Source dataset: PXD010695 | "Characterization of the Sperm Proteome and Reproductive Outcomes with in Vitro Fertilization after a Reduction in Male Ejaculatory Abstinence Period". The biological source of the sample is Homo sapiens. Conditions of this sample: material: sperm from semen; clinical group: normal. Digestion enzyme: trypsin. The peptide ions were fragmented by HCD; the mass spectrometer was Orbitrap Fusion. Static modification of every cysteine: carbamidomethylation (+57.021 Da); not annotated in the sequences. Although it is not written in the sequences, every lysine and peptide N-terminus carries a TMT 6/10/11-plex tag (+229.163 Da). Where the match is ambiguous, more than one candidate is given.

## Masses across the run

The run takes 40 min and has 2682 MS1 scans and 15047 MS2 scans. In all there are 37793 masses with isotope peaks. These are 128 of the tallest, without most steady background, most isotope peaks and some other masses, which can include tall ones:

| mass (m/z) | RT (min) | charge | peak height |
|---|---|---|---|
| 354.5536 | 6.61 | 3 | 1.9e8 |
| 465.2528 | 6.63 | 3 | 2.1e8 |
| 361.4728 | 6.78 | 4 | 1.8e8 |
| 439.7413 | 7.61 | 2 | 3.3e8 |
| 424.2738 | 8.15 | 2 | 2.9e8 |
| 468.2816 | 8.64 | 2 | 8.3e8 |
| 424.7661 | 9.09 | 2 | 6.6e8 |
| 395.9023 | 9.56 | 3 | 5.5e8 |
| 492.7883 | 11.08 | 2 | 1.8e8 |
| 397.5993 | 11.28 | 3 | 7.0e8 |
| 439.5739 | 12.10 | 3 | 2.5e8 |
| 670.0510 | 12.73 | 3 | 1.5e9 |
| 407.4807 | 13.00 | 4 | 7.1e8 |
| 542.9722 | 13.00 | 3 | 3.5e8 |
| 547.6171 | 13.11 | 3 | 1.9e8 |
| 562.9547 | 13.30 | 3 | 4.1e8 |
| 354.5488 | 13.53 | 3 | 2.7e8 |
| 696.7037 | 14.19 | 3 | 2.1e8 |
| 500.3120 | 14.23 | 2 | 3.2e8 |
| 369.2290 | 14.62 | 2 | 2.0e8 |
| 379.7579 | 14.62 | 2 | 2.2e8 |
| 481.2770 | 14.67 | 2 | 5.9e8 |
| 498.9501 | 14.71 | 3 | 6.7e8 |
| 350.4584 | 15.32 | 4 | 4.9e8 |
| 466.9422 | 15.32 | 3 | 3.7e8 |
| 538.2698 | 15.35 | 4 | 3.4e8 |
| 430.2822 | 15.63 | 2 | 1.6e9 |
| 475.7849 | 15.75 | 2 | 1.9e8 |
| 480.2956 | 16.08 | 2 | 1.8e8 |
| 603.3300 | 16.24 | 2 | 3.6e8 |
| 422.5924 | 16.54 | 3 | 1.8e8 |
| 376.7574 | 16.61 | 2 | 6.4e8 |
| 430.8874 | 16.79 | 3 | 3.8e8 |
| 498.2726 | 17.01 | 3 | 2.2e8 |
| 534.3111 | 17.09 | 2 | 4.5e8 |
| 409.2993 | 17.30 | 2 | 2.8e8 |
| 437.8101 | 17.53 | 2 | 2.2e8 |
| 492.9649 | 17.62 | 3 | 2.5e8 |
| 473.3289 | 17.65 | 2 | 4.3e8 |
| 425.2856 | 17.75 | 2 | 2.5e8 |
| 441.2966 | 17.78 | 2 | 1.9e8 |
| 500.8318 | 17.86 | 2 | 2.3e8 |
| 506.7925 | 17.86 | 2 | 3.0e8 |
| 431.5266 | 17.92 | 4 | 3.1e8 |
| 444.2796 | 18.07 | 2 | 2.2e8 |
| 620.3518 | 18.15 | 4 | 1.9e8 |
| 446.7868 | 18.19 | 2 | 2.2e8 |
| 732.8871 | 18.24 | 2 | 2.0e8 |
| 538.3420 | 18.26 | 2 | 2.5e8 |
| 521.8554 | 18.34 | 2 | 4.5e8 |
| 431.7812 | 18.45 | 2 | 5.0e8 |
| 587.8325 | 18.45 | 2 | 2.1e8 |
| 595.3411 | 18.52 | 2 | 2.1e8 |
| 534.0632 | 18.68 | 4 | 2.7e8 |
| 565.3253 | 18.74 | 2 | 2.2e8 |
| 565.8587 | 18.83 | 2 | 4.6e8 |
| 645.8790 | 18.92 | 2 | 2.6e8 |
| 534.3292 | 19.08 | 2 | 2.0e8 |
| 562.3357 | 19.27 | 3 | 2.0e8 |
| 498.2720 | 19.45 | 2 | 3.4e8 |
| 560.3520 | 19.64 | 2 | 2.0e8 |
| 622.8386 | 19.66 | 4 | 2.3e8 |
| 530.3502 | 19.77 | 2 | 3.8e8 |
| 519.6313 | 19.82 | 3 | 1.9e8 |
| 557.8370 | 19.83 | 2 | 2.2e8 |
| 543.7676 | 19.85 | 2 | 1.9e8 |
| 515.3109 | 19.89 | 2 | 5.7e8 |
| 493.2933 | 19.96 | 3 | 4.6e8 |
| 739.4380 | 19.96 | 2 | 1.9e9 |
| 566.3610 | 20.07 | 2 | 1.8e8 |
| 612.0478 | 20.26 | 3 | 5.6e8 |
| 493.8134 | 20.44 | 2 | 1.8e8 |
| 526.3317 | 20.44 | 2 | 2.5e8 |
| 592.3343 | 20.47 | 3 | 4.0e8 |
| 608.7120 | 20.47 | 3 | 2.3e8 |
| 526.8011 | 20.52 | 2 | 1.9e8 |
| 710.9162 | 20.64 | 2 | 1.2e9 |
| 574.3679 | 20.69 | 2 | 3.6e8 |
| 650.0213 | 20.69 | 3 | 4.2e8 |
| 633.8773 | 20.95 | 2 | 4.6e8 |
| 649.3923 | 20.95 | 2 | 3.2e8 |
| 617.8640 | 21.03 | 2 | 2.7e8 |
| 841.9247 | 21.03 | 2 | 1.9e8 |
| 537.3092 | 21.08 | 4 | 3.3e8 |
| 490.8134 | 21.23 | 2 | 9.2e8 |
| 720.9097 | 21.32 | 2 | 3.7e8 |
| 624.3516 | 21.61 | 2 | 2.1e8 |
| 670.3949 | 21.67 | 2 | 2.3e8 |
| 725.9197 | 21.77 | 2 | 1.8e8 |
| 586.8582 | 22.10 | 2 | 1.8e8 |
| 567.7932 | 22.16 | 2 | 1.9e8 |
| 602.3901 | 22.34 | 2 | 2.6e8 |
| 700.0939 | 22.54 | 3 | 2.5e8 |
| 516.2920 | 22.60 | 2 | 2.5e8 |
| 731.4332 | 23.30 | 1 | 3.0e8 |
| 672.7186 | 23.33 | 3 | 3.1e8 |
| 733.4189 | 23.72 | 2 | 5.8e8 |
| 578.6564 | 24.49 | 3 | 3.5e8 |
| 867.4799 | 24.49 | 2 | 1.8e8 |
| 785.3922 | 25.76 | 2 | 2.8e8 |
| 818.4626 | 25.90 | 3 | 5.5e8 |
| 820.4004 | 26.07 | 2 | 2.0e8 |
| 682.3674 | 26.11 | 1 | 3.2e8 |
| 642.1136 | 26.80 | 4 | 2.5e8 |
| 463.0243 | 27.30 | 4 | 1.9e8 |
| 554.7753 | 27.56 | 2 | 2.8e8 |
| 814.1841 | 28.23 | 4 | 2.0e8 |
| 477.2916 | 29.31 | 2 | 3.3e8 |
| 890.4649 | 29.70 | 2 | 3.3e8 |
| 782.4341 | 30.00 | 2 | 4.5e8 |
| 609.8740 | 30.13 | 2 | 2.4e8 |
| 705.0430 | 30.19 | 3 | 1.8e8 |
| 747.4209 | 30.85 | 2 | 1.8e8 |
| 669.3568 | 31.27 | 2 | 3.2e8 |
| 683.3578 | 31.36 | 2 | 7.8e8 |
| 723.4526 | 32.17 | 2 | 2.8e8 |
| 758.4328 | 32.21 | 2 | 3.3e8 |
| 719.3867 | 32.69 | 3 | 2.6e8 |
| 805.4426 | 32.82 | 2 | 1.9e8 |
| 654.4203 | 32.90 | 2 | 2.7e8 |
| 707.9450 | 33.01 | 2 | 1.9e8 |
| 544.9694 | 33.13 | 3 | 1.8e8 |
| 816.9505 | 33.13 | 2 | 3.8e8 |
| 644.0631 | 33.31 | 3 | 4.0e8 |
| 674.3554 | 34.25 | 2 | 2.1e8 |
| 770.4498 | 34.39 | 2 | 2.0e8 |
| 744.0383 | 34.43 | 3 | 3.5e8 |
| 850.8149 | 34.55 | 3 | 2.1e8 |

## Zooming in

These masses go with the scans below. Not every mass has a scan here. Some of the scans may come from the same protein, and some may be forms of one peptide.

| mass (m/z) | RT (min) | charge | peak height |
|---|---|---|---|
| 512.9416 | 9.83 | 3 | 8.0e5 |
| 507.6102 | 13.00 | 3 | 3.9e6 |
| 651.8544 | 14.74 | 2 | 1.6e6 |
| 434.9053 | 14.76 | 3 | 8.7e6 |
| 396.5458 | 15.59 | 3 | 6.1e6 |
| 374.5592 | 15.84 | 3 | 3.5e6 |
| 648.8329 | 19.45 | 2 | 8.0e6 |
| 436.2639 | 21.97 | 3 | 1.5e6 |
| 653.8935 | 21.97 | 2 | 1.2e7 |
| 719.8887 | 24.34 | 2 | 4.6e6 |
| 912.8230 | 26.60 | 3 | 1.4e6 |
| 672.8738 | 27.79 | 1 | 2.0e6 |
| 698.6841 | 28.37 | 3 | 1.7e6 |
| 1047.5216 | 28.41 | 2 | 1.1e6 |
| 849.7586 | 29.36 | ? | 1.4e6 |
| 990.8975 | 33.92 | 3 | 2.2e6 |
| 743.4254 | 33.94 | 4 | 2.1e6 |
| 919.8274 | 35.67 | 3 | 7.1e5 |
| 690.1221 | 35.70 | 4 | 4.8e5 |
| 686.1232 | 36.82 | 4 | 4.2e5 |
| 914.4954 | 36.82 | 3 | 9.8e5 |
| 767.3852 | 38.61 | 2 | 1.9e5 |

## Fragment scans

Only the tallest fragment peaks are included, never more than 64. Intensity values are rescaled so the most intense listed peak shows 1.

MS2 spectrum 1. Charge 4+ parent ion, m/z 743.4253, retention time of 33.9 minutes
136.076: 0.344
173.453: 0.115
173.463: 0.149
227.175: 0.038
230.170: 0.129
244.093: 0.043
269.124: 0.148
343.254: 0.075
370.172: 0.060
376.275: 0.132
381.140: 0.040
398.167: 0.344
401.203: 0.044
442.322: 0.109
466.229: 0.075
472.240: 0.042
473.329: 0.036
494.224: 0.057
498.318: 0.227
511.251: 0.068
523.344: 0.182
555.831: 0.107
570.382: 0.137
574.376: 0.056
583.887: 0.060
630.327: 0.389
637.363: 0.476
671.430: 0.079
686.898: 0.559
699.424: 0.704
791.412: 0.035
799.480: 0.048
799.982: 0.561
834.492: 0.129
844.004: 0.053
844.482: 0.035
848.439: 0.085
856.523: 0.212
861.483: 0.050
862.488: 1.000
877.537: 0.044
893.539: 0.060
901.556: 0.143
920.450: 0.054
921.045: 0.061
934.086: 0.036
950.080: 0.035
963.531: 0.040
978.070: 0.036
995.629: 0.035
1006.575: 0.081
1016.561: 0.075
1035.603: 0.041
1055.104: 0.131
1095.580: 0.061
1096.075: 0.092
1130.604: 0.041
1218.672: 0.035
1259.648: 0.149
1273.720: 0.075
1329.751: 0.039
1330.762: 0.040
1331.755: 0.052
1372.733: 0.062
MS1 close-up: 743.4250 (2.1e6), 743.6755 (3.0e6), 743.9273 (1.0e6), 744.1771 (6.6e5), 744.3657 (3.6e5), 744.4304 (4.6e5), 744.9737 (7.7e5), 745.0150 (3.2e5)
Peaks accounted for: 136.076 immonium Y | 227.175 int LL | 230.170 cleaved tag | 244.093 int NE | 269.124 int PGN | 343.254 b1+ | 376.275 y1+ | 398.167 int PGNE | 442.322 b2+ | 498.318 y4++ | 511.251 int PGNEL | 523.344 y2+ | 555.831 y5++ | 570.382 b3+ | 637.363 y6++ | 671.430 a4+ | 686.898 y7++ | 699.424 b4+ | 799.982 y9++ | 834.492 a5+ | 844.482 b5-H2O+ | 856.523 y10++ | 862.488 b5+ | 921.045 y11++ | 978.070 y12++ | 995.629 y4+ | 1006.575 y13++ | 1016.561 b7+ | 1055.104 y14++ | 1130.604 b8+ | 1259.648 b9+ | 1273.720 y6+ | 1372.733 b10+
Call: IVQEYPGNELLLVYDKDFK
Confidence in the match: 99%
Protein: Dynein axonemal intermediate chain 3 (DNAI3, Q8IWG1)

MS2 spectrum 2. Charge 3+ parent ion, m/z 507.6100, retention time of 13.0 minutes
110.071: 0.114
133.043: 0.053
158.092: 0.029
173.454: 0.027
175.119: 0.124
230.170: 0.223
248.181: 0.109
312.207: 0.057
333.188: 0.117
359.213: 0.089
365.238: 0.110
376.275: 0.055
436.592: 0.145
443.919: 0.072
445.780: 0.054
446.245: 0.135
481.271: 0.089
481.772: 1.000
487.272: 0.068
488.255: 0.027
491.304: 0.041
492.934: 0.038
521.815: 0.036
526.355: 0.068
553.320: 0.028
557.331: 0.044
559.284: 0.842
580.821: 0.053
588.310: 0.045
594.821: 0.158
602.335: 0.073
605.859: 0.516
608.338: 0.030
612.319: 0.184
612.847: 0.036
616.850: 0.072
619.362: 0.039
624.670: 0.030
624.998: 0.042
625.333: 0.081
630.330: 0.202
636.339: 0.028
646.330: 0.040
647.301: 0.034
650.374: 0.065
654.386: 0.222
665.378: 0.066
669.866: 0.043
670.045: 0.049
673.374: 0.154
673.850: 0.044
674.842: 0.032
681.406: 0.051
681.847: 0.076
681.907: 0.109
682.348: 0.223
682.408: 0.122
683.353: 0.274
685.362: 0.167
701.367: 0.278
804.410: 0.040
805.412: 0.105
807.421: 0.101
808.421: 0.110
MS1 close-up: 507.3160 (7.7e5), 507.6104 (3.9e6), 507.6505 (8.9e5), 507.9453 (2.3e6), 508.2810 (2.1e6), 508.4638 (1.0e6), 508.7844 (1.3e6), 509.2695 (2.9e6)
Peaks accounted for: 158.092 y1-NH3+ | 175.119 y1+ | 230.170 cleaved tag | 333.188 y3+ | 481.772 b4++ | 559.284 y5+ | 594.821 b6++ | 602.335 int EKD | 636.339 b7-H2O++ | 673.850 b8++
Call: MEKDPETGR
Confidence in the match: 75%
Next best: anything else (prob. 25%)
Protein: Dynein axonemal intermediate chain 3 (DNAI3, Q8IWG1), if the peptide is right

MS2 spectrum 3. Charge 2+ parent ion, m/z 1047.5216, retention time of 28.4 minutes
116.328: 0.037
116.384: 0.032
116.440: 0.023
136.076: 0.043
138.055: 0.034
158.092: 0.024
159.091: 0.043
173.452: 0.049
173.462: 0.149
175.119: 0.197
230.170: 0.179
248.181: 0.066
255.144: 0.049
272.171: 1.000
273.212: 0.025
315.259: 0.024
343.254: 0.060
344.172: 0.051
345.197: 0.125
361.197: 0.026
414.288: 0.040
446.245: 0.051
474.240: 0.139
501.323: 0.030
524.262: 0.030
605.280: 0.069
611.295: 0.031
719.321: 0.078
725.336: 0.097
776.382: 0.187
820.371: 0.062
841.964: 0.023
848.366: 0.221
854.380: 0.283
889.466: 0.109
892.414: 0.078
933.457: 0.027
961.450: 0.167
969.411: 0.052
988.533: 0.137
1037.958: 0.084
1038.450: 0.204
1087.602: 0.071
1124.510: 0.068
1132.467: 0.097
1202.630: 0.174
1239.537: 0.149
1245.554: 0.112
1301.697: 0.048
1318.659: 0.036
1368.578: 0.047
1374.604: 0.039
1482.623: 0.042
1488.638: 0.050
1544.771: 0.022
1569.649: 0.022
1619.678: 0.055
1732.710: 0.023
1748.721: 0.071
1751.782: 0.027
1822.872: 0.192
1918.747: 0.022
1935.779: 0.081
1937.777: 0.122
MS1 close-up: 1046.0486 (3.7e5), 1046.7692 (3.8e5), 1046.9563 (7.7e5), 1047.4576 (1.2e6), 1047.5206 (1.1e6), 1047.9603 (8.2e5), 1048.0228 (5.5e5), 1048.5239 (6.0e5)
Peaks accounted for: 136.076 immonium Y | 158.092 y1-NH3+ | 175.119 y1+ | 230.170 cleaved tag | 255.144 y2-NH3+ | 272.171 y2+ | 315.259 a1+ | 343.254 b1+ | 414.288 b2+ | 501.323 b3+ | 776.382 b5+ | 889.466 b6+ | 892.414 y8+ | 988.533 b7+ | 1087.602 b8+ | 1202.630 b9+ | 1301.697 b10+ | 1318.659 y12+ | 1544.771 b13+ | 1751.782 y16+ | 1822.872 b15+
Call: LASCDIVVDVGGEYDPR
Confidence in the match: 99%
Protein: MYG1 exonuclease (MYG1, Q9HB07)

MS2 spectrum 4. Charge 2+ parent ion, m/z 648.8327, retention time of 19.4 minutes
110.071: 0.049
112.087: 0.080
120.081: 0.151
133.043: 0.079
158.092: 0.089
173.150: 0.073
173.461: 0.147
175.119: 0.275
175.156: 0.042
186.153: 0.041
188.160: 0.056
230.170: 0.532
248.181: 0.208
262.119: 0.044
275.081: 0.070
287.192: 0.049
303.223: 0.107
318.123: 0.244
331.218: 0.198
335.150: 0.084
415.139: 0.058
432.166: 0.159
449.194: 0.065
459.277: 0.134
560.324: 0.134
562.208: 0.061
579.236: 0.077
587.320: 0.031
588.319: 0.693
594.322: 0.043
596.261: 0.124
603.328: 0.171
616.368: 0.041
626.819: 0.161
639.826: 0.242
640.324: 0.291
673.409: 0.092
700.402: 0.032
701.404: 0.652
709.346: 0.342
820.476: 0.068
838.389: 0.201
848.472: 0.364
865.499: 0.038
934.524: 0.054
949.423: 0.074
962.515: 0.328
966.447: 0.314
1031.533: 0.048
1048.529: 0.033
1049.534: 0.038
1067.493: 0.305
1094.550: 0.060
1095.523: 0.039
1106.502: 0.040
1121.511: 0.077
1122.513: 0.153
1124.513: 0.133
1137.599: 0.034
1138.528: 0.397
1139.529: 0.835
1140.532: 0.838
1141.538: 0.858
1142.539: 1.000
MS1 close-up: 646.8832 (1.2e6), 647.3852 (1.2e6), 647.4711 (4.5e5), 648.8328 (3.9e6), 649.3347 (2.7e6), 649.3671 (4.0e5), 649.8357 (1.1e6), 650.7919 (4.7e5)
Peaks accounted for: 112.087 immonium R-NH3 | 120.081 immonium F | 133.043 immonium C(cam) | 158.092 y1-NH3+ | 175.119 y1+ | 230.170 cleaved tag | 262.119 int FN | 275.081 int NC | 303.223 a1+ | 318.123 y2-NH3+ | 331.218 b1+ | 335.150 y2+ | 432.166 y3-NH3+ | 449.194 y3+ | 459.277 b2+ | 560.324 a3+ | 579.236 y4-NH3+ | 588.319 b3+ | 596.261 y4+ | 639.826 precursor-H2O++ | 640.324 precursor-NH3++ | 673.409 a4+ | 701.404 b4+ | 709.346 y5+ | 820.476 a5+ | 838.389 y6+ | 848.472 b5+ | 934.524 a6+ | 949.423 y7-NH3+ | 962.515 b6+ | 966.447 y7+
Call: TQEIFNCR
Confidence in the match: 99%
Protein: Dynein axonemal intermediate chain 3 (DNAI3, Q8IWG1)

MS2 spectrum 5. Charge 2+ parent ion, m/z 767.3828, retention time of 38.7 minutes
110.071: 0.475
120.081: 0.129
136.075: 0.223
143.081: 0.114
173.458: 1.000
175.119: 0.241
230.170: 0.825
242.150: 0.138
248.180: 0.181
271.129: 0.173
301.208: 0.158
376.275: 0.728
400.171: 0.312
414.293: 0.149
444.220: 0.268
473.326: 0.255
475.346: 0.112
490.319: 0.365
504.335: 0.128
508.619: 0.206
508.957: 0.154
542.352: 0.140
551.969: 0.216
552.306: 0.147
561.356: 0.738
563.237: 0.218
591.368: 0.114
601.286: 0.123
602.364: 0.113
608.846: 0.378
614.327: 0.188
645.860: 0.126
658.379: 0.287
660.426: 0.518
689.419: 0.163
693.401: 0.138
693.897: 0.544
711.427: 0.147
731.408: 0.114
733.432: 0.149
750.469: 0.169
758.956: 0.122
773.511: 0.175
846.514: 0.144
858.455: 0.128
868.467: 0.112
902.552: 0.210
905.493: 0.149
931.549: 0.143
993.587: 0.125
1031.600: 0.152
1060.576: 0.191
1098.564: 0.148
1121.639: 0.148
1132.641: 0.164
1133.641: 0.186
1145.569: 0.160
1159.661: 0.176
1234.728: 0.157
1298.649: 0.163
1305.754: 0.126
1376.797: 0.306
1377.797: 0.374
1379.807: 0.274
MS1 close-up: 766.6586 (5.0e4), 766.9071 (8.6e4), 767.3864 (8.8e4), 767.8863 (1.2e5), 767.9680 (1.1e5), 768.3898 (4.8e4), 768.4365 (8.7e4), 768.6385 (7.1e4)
Peaks accounted for: no assignments
Call: no confident match

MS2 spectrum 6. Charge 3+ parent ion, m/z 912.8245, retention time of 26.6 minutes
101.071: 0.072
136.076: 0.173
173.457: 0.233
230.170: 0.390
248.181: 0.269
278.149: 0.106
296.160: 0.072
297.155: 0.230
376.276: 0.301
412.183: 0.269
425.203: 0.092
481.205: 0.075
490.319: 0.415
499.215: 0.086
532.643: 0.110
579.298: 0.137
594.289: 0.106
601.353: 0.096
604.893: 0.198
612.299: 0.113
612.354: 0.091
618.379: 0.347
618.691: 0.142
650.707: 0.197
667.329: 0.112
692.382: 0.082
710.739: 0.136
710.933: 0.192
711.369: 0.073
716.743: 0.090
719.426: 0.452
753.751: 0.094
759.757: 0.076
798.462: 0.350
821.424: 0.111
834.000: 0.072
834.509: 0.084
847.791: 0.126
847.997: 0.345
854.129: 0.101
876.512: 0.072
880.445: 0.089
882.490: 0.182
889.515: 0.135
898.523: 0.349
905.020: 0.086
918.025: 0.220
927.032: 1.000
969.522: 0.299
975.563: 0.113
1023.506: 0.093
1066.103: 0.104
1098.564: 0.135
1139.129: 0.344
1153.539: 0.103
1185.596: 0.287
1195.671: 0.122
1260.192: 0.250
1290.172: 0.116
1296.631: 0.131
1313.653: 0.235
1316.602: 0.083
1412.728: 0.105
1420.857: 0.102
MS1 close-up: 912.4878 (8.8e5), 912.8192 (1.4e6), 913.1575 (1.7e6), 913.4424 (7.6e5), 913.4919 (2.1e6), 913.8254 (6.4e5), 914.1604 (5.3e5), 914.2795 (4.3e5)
Peaks accounted for: 136.076 immonium Y | 230.170 cleaved tag | 376.276 y1+ | 579.298 b3+ | 604.893 y6++ | 692.382 b4+ | 710.933 y8++ | 821.424 b5+ | 1153.539 b8+ | 1316.602 b9+ | 1420.857 y8+
Call: DAYIECTAYPDKNFTLK
Confidence in the match: 90%
Protein: Dynein axonemal intermediate chain 3 (DNAI3, Q8IWG1)

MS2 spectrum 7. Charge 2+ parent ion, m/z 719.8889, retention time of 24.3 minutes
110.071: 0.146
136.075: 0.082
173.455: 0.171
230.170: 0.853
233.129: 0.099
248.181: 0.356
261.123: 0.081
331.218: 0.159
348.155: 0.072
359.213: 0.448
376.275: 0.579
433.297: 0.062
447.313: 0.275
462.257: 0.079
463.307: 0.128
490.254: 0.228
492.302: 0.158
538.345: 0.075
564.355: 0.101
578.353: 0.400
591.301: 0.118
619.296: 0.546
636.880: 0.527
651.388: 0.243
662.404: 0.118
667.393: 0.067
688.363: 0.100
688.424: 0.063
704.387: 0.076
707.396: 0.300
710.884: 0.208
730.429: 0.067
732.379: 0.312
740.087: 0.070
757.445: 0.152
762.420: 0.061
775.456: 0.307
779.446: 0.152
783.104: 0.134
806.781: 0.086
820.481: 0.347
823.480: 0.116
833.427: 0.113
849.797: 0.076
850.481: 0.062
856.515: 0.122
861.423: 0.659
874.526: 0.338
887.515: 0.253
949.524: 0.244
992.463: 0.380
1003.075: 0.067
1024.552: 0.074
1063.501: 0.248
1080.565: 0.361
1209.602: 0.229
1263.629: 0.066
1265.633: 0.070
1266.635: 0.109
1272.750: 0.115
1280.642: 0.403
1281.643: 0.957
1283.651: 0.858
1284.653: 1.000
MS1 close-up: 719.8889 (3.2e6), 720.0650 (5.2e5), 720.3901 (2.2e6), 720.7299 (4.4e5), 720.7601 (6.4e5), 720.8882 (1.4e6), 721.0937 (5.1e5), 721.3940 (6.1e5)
Peaks accounted for: 230.170 cleaved tag | 331.218 a1+ | 359.213 b1+ | 376.275 y1+ | 447.313 y2+ | 462.257 a2+ | 490.254 b2+ | 578.353 y3+ | 591.301 a3+ | 619.296 b3+ | 704.387 a4+ | 707.396 y4+ | 710.884 precursor-H2O++ | 732.379 b4+ | 820.481 y5+ | 833.427 a5+ | 861.423 b5+ | 949.524 y6+ | 992.463 b6+ | 1063.501 b7+ | 1080.565 y7+
Call: EMELEMAK
Confidence in the match: 99%
Protein: Dynein axonemal intermediate chain 3 (DNAI3, Q8IWG1)

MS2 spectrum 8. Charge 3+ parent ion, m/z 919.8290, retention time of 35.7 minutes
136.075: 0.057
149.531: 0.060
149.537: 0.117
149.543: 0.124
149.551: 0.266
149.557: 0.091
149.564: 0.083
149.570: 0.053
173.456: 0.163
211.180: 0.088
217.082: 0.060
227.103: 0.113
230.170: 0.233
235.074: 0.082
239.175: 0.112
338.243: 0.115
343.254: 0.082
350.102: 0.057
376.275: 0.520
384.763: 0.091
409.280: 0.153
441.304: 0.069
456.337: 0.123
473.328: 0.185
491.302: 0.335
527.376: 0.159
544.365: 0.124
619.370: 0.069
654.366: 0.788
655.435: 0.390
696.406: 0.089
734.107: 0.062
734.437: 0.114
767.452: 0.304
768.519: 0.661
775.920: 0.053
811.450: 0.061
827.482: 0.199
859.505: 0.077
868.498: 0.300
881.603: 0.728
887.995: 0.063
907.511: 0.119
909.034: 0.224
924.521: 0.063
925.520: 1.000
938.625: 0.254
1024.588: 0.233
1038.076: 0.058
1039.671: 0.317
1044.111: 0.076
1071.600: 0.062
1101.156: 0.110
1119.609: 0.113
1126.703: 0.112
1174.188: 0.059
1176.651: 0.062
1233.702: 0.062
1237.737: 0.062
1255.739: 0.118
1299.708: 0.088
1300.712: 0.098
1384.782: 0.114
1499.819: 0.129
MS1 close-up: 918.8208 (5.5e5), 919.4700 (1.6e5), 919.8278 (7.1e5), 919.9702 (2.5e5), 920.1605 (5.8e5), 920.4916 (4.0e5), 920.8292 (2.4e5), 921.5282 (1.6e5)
Peaks accounted for: 136.075 immonium Y | 217.082 int SE | 230.170 cleaved tag | 235.074 int SM(+15.99) | 343.254 b1+ | 350.102 int DSM(+15.99) | 376.275 y1+ | 456.337 b2+ | 491.302 y2+ | 527.376 b3+ | 654.366 y3+ | 655.435 b4+ | 767.452 y4+ | 768.519 b5+ | 868.498 y5+ | 881.603 b6+ | 907.511 y6-H2O+ | 925.520 y6+ | 938.625 b7+ | 1024.588 y7+ | 1039.671 b8+ | 1126.703 b9+ | 1237.737 b10-H2O+ | 1255.739 b10+ | 1384.782 b11+ | 1499.819 b12+
Call: LLAQLLGTSEEDSM(+15.99)VGTLYDK
Confidence in the match: 99%
Protein: MYG1 exonuclease (MYG1, Q9HB07)

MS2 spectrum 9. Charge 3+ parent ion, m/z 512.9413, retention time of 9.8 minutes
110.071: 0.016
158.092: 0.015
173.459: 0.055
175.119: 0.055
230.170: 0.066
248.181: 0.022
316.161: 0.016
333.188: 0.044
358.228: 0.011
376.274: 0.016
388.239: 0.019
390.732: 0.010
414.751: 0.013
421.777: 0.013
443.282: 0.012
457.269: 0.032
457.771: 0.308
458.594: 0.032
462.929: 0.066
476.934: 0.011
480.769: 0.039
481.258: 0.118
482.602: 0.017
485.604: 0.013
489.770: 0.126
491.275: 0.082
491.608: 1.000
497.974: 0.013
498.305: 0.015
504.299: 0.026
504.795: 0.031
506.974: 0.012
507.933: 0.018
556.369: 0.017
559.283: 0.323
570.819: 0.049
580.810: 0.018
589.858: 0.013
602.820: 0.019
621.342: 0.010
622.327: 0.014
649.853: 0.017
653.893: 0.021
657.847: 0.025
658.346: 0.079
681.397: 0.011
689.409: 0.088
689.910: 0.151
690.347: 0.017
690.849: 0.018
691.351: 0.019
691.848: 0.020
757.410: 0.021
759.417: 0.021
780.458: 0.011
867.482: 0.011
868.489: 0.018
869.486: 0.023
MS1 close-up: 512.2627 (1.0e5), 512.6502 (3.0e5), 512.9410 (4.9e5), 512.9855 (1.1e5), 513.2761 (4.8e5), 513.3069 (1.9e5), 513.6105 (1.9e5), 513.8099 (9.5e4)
Peaks accounted for: 158.092 y1-NH3+ | 175.119 y1+ | 230.170 cleaved tag | 316.161 y3-NH3+ | 333.188 y3+ | 480.769 b4-H2O++ | 481.258 b4-NH3++ | 489.770 b4++ | 491.608 precursor-CH4SO+++ | 559.283 y5+ | 580.810 y8++ | 602.820 b6++
Call: M(+15.99)EKDPETGR
Confidence in the match: 95%
Protein: Dynein axonemal intermediate chain 3 (DNAI3, Q8IWG1)

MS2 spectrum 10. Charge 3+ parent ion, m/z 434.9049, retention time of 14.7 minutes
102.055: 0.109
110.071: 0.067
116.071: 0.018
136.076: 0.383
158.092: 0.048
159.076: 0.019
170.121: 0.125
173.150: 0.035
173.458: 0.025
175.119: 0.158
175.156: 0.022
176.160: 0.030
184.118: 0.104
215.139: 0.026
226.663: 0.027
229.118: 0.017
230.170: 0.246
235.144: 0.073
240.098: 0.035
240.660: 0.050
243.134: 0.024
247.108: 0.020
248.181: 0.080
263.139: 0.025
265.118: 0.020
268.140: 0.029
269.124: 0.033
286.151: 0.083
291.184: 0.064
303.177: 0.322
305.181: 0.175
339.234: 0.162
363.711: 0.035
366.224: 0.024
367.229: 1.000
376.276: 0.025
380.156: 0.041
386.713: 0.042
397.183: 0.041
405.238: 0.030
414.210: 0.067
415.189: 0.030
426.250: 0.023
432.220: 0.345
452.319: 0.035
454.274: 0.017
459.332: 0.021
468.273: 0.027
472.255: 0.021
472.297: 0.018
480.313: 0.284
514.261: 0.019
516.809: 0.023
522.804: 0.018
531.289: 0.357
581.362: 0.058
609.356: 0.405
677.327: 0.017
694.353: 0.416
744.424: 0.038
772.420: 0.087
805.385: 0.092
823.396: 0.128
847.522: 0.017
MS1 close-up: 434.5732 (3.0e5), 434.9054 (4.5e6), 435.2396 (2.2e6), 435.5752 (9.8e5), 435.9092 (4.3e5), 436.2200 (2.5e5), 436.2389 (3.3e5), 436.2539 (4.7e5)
Peaks accounted for: 102.055 immonium E | 110.071 immonium H | 136.076 immonium Y | 158.092 y1-NH3+ | 175.119 y1+ | 184.118 b1++ | 215.139 int LE-CO | 229.118 int VE | 230.170 cleaved tag | 235.144 int YV-CO | 240.660 b2++ | 243.134 int LE | 263.139 int YV | 286.151 y2-NH3+ | 303.177 y2+ | 305.181 b3++ | 339.234 a1+ | 367.229 b1+ | 386.713 b4++ | 414.210 y3-H2O+ | 415.189 y3-NH3+ | 432.220 y3+ | 452.319 a2+ | 480.313 b2+ | 514.261 y4-NH3+ | 531.289 y4+ | 581.362 a3+ | 609.356 b3+ | 677.327 y5-NH3+ | 694.353 y5+ | 744.424 a4+ | 772.420 b4+ | 805.385 y6-H2O+ | 823.396 y6+
Call: HLEYVEQR
Confidence in the match: 99%
Protein: Dynein axonemal intermediate chain 3 (DNAI3, Q8IWG1)

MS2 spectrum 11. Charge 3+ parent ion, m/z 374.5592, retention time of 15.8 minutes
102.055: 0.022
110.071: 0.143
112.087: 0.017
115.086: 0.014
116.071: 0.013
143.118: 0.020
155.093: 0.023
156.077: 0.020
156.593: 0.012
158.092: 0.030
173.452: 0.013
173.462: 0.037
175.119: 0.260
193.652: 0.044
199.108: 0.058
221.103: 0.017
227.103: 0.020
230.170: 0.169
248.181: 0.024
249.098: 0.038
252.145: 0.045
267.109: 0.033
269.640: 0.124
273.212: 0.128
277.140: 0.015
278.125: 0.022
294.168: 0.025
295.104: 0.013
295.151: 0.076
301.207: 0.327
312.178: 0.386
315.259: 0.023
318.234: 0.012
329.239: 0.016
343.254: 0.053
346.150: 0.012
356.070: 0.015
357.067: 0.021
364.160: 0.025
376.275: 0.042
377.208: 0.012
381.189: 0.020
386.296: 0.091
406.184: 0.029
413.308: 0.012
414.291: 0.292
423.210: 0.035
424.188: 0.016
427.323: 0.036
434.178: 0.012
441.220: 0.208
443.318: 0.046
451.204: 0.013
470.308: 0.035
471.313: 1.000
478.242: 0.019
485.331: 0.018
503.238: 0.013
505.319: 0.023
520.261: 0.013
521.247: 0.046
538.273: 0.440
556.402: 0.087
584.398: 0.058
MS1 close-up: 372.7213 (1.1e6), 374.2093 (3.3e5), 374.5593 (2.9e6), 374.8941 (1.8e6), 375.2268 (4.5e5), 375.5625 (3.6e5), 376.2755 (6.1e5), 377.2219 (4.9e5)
Peaks accounted for: 102.055 immonium E | 110.071 immonium H | 112.087 immonium R-NH3 | 156.593 y2++ | 158.092 y1-NH3+ | 175.119 y1+ | 199.108 int PE-CO | 227.103 int PE | 230.170 cleaved tag | 249.098 int EH-H2O | 267.109 int EH | 269.640 y4++ | 273.212 a1+ | 294.168 y2-H2O+ | 295.151 y2-NH3+ | 301.207 b1+ | 312.178 y2+ | 346.150 int PEH-H2O | 364.160 int PEH | 386.296 a2+ | 414.291 b2+ | 423.210 y3-H2O+ | 441.220 y3+ | 443.318 a3+ | 471.313 b3+ | 520.261 y4-H2O+ | 521.247 y4-NH3+ | 538.273 y4+ | 556.402 a4+ | 584.398 b4+
Call: AIGIPEHR
Confidence in the match: 99%
Protein: Thioredoxin domain-containing protein 16 (TXNDC16, Q9P2K2)

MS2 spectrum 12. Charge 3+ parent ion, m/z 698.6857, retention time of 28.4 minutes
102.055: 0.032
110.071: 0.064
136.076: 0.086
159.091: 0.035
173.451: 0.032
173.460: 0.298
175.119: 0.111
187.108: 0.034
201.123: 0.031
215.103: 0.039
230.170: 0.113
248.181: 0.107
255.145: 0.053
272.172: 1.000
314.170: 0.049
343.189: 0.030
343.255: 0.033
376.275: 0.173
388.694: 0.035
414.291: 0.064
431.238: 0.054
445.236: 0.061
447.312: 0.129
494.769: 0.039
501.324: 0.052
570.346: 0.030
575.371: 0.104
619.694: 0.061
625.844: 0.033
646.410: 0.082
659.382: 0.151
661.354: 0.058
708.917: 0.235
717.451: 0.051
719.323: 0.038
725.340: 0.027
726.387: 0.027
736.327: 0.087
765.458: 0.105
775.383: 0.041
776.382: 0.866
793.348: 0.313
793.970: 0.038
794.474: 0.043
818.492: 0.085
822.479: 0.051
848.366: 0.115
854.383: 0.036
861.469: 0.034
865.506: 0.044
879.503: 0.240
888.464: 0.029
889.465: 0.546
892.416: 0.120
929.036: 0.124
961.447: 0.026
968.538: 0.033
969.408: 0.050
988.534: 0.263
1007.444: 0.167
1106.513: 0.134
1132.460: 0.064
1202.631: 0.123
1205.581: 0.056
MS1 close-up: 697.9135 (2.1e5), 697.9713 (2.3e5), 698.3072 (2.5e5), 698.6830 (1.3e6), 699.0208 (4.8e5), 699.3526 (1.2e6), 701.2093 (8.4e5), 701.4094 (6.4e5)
Same neutral mass as scan 3, at another charge and at about the same time. Shared peaks include that scan's b3+, b5+, b6+, b7+, b9+, y1+, y2+ and y8+.
Peaks accounted for: 102.055 immonium E | 136.076 immonium Y | 175.119 y1+ | 187.108 int VD-CO | 215.103 int VD | 230.170 cleaved tag | 255.145 y2-NH3+ | 272.172 y2+ | 314.170 int VVD | 343.255 b1+ | 414.291 b2+ | 501.324 b3+ | 661.354 b4+ | 736.327 y6+ | 776.382 b5+ | 793.348 y7+ | 861.469 a6+ | 889.465 b6+ | 892.416 y8+ | 988.534 b7+ | 1007.444 y9+ | 1106.513 y10+ | 1202.631 b9+ | 1205.581 y11+
Call: LASCDIVVDVGGEYDPR
Confidence in the match: 99%
Protein: MYG1 exonuclease (MYG1, Q9HB07)

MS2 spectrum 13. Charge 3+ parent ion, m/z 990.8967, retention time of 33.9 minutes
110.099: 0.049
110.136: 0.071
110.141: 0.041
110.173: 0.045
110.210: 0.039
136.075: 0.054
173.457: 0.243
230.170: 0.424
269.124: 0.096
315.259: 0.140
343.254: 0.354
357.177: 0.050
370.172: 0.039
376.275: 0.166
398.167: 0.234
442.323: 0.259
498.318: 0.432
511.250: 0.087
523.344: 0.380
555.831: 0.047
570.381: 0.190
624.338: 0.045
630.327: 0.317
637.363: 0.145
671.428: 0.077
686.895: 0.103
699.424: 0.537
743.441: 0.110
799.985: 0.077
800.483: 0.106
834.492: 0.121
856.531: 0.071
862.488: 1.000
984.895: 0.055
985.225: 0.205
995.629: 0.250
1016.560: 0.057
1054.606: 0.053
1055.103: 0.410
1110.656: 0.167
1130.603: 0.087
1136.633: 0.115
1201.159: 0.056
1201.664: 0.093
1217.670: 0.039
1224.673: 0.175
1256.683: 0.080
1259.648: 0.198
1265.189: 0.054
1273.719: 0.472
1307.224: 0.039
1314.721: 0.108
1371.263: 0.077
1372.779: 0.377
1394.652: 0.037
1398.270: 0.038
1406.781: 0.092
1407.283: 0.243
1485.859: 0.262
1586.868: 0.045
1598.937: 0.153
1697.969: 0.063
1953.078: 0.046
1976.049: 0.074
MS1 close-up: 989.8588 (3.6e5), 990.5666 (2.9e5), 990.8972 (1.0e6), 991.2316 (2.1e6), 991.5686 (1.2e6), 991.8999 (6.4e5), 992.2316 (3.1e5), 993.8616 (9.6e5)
Same neutral mass as scan 1, at another charge and at about the same time. Recurring here: scan 1's y4++, y5++, y6+, y6++, y7++, y9++, y10++ and y14++.
Peaks accounted for: 136.075 immonium Y | 230.170 cleaved tag | 269.124 int PGN | 315.259 a1+ | 343.254 b1+ | 357.177 int VQE | 376.275 y1+ | 398.167 int PGNE | 442.323 b2+ | 498.318 y4++ | 511.250 int PGNEL | 523.344 y2+ | 555.831 y5++ | 570.381 b3+ | 624.338 int PGNELL | 637.363 y6++ | 671.428 a4+ | 686.895 y7++ | 699.424 b4+ | 743.441 y8++ | 799.985 y9++ | 800.483 y9++ isotope | 834.492 a5+ | 856.531 y10++ | 862.488 b5+ | 984.895 precursor-H2O+++ | 985.225 precursor-NH3+++ | 995.629 y4+ | 1016.560 b7+ | 1055.103 y14++ | 1110.656 y5+ | 1130.603 b8+ | 1136.633 y15++ | 1201.159 y16++ | 1201.664 y16++ isotope | 1224.673 b17++ | 1256.683 y6-NH3+ | 1259.648 b9+ | 1265.189 y17++ | 1273.719 y6+ | 1314.721 y18++ | 1372.779 y7+ | 1485.859 y8+ | 1697.969 b13+ | 1976.049 b15+
Call: IVQEYPGNELLLVYDKDFK
Confidence in the match: 99%
Protein: Dynein axonemal intermediate chain 3 (DNAI3, Q8IWG1)

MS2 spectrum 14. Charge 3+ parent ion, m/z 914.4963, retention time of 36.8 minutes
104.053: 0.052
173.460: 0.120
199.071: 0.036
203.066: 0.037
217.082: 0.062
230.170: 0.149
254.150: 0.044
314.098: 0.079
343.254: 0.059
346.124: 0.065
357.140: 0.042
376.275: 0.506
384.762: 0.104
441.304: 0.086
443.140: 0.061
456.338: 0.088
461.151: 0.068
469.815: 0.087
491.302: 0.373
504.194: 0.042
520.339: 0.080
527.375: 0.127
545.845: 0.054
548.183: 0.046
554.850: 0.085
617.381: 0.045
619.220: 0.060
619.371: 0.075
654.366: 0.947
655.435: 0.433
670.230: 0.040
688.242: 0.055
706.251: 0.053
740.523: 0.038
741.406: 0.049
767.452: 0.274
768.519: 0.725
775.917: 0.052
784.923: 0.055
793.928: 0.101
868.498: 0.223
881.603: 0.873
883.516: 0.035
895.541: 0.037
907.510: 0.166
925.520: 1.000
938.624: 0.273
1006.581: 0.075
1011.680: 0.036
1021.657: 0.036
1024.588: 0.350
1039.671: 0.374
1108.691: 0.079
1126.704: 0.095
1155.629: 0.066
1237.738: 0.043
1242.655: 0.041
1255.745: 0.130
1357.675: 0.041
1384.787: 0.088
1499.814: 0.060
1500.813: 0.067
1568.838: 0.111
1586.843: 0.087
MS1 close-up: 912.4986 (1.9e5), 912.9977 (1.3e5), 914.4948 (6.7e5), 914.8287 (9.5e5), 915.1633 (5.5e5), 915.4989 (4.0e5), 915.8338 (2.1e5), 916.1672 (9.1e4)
Against scan 8, this peptide measures about 16.00 Da lighter. Recurring here: that scan's b12+, y1+, y2+, y3+, y4+, y5+, y6+ and y7+.
Peaks accounted for: 104.053 immonium M | 199.071 int SE-H2O | 203.066 int DS | 217.082 int SE | 230.170 cleaved tag | 343.254 b1+ | 346.124 int SEE | 376.275 y1+ | 456.338 b2+ | 461.151 int SEED | 491.302 y2+ | 527.375 b3+ | 654.366 y3+ | 655.435 b4+ | 740.523 a5+ | 767.452 y4+ | 768.519 b5+ | 868.498 y5+ | 881.603 b6+ | 907.510 y6-H2O+ | 925.520 y6+ | 938.624 b7+ | 1006.581 y7-H2O+ | 1011.680 a8+ | 1021.657 b8-H2O+ | 1024.588 y7+ | 1039.671 b8+ | 1108.691 b9-H2O+ | 1126.704 b9+ | 1155.629 y8+ | 1237.738 b10-H2O+ | 1242.655 y9+ | 1255.745 b10+ | 1357.675 y10+ | 1384.787 b11+ | 1499.814 b12+ | 1500.813 b12+ isotope | 1568.838 b13-H2O+ | 1586.843 b13+
Call: LLAQLLGTSEEDSMVGTLYDK
Confidence in the match: 99%
Protein: MYG1 exonuclease (MYG1, Q9HB07)

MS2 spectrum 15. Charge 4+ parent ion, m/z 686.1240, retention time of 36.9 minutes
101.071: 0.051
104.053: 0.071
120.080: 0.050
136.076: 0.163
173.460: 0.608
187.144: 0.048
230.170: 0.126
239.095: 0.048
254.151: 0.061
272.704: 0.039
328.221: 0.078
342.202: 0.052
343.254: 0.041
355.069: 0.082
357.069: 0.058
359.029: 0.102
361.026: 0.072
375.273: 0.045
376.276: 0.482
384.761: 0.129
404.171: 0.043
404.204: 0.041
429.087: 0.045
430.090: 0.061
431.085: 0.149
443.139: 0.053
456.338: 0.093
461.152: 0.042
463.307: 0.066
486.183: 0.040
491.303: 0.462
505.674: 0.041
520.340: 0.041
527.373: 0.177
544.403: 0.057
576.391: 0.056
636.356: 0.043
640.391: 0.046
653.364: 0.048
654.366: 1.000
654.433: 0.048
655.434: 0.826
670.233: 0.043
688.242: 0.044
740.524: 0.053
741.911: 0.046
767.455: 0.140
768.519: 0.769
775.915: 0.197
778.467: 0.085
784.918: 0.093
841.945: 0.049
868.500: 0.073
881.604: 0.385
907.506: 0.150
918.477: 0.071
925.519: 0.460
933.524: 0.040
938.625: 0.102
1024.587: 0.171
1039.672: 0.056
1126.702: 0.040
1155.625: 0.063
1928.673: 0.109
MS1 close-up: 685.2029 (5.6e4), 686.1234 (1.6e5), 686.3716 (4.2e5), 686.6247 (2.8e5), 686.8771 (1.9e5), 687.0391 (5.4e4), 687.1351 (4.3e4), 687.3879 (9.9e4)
The same neutral mass as scan 14, in a different charge state and at about the same time. Shared peaks include scan 14's y1+, y2+, y3+, y4+, y5+, y6+, y7+ and y8+.
Peaks accounted for: 101.071 immonium Q | 104.053 immonium M | 136.076 immonium Y | 230.170 cleaved tag | 343.254 b1+ | 376.276 y1+ | 456.338 b2+ | 461.152 int SEED | 491.303 y2+ | 527.373 b3+ | 636.356 y3-H2O+ | 654.366 y3+ | 655.434 b4+ | 740.524 a5+ | 767.455 y4+ | 768.519 b5+ | 868.500 y5+ | 881.604 b6+ | 907.506 y6-H2O+ | 925.519 y6+ | 938.625 b7+ | 1024.587 y7+ | 1039.672 b8+ | 1126.702 b9+ | 1155.625 y8+
Call: LLAQLLGTSEEDSMVGTLYDK
Confidence in the match: 99%
Protein: MYG1 exonuclease (MYG1, Q9HB07)

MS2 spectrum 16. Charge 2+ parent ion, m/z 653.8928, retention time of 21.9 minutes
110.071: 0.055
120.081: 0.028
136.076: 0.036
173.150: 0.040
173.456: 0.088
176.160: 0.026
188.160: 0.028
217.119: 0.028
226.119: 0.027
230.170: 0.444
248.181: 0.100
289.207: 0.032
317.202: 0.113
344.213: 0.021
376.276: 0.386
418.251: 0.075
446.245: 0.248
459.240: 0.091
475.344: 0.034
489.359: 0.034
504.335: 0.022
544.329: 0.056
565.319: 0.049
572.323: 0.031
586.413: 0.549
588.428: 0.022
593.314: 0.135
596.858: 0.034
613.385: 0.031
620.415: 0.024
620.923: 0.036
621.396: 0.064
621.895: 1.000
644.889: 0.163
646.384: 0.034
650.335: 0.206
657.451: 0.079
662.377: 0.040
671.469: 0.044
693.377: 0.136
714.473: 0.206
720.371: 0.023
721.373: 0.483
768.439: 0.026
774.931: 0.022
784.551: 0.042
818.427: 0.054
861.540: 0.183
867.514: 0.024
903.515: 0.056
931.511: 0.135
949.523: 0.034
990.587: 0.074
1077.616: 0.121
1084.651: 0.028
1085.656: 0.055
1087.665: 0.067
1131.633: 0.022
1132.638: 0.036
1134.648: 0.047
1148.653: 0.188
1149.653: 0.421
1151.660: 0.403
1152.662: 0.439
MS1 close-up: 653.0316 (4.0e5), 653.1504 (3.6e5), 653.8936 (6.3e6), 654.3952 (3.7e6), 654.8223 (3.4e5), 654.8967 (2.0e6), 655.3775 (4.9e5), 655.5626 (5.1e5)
Peaks accounted for: 120.081 immonium F | 226.119 int GAP | 230.170 cleaved tag | 289.207 a1+ | 317.202 b1+ | 376.276 y1+ | 418.251 a2+ | 446.245 b2+ | 489.359 y2+ | 565.319 a3+ | 586.413 y3+ | 593.314 b3+ | 644.889 precursor-H2O++ | 650.335 b4+ | 657.451 y4+ | 693.377 a5+ | 714.473 y5+ | 721.373 b5+ | 818.427 b6+ | 861.540 y6+ | 903.515 a7+ | 931.511 b7+ | 990.587 y7+
Call: SEFGAPIK
Confidence in the match: 99%
Protein: Dynein axonemal intermediate chain 3 (DNAI3, Q8IWG1)

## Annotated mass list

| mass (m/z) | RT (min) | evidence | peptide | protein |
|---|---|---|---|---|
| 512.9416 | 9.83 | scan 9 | M(+15.99)EKDPETGR | DNAI3 |
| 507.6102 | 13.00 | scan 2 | MEKDPETGR (uncertain) | DNAI3, if the peptide is right |
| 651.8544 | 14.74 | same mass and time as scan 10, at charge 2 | HLEYVEQR | DNAI3 |
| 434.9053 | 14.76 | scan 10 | HLEYVEQR | DNAI3 |
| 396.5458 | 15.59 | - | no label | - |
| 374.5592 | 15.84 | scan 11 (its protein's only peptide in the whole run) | AIGIPEHR | TXNDC16 (rests on one peptide) |
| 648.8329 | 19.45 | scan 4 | TQEIFNCR | DNAI3 |
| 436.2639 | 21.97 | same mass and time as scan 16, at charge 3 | SEFGAPIK | DNAI3 |
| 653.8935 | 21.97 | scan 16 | SEFGAPIK | DNAI3 |
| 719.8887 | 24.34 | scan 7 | EMELEMAK | DNAI3 |
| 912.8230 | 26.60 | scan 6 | DAYIECTAYPDKNFTLK | DNAI3 |
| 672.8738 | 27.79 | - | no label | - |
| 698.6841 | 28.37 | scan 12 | LASCDIVVDVGGEYDPR | MYG1 |
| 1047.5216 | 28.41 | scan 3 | LASCDIVVDVGGEYDPR | MYG1 |
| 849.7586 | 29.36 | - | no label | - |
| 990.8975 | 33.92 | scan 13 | IVQEYPGNELLLVYDKDFK | DNAI3 |
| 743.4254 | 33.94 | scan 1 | IVQEYPGNELLLVYDKDFK | DNAI3 |
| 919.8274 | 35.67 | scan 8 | LLAQLLGTSEEDSM(+15.99)VGTLYDK | MYG1 |
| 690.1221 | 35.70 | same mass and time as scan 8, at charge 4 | LLAQLLGTSEEDSM(+15.99)VGTLYDK | MYG1 |
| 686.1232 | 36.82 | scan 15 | LLAQLLGTSEEDSMVGTLYDK | MYG1 |
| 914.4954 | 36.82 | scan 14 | LLAQLLGTSEEDSMVGTLYDK | MYG1 |
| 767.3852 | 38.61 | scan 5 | no label | - |

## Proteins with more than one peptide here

- Scans 1, 4, 6, 7, 9, 10, 13 and 16: 7 peptides of Dynein axonemal intermediate chain 3 (DNAI3, Q8IWG1). These scans cover residues 48-55, 93-111, 190-197, 208-224, 650-658, 817-824 and 834-841 of its 891 residues. Scan 2 may belong here too.
- Scans 3, 8, 12, 14 and 15: 2 peptides of MYG1 exonuclease (MYG1, Q9HB07). These scans cover residues 85-101 and 143-163 of its 376 residues.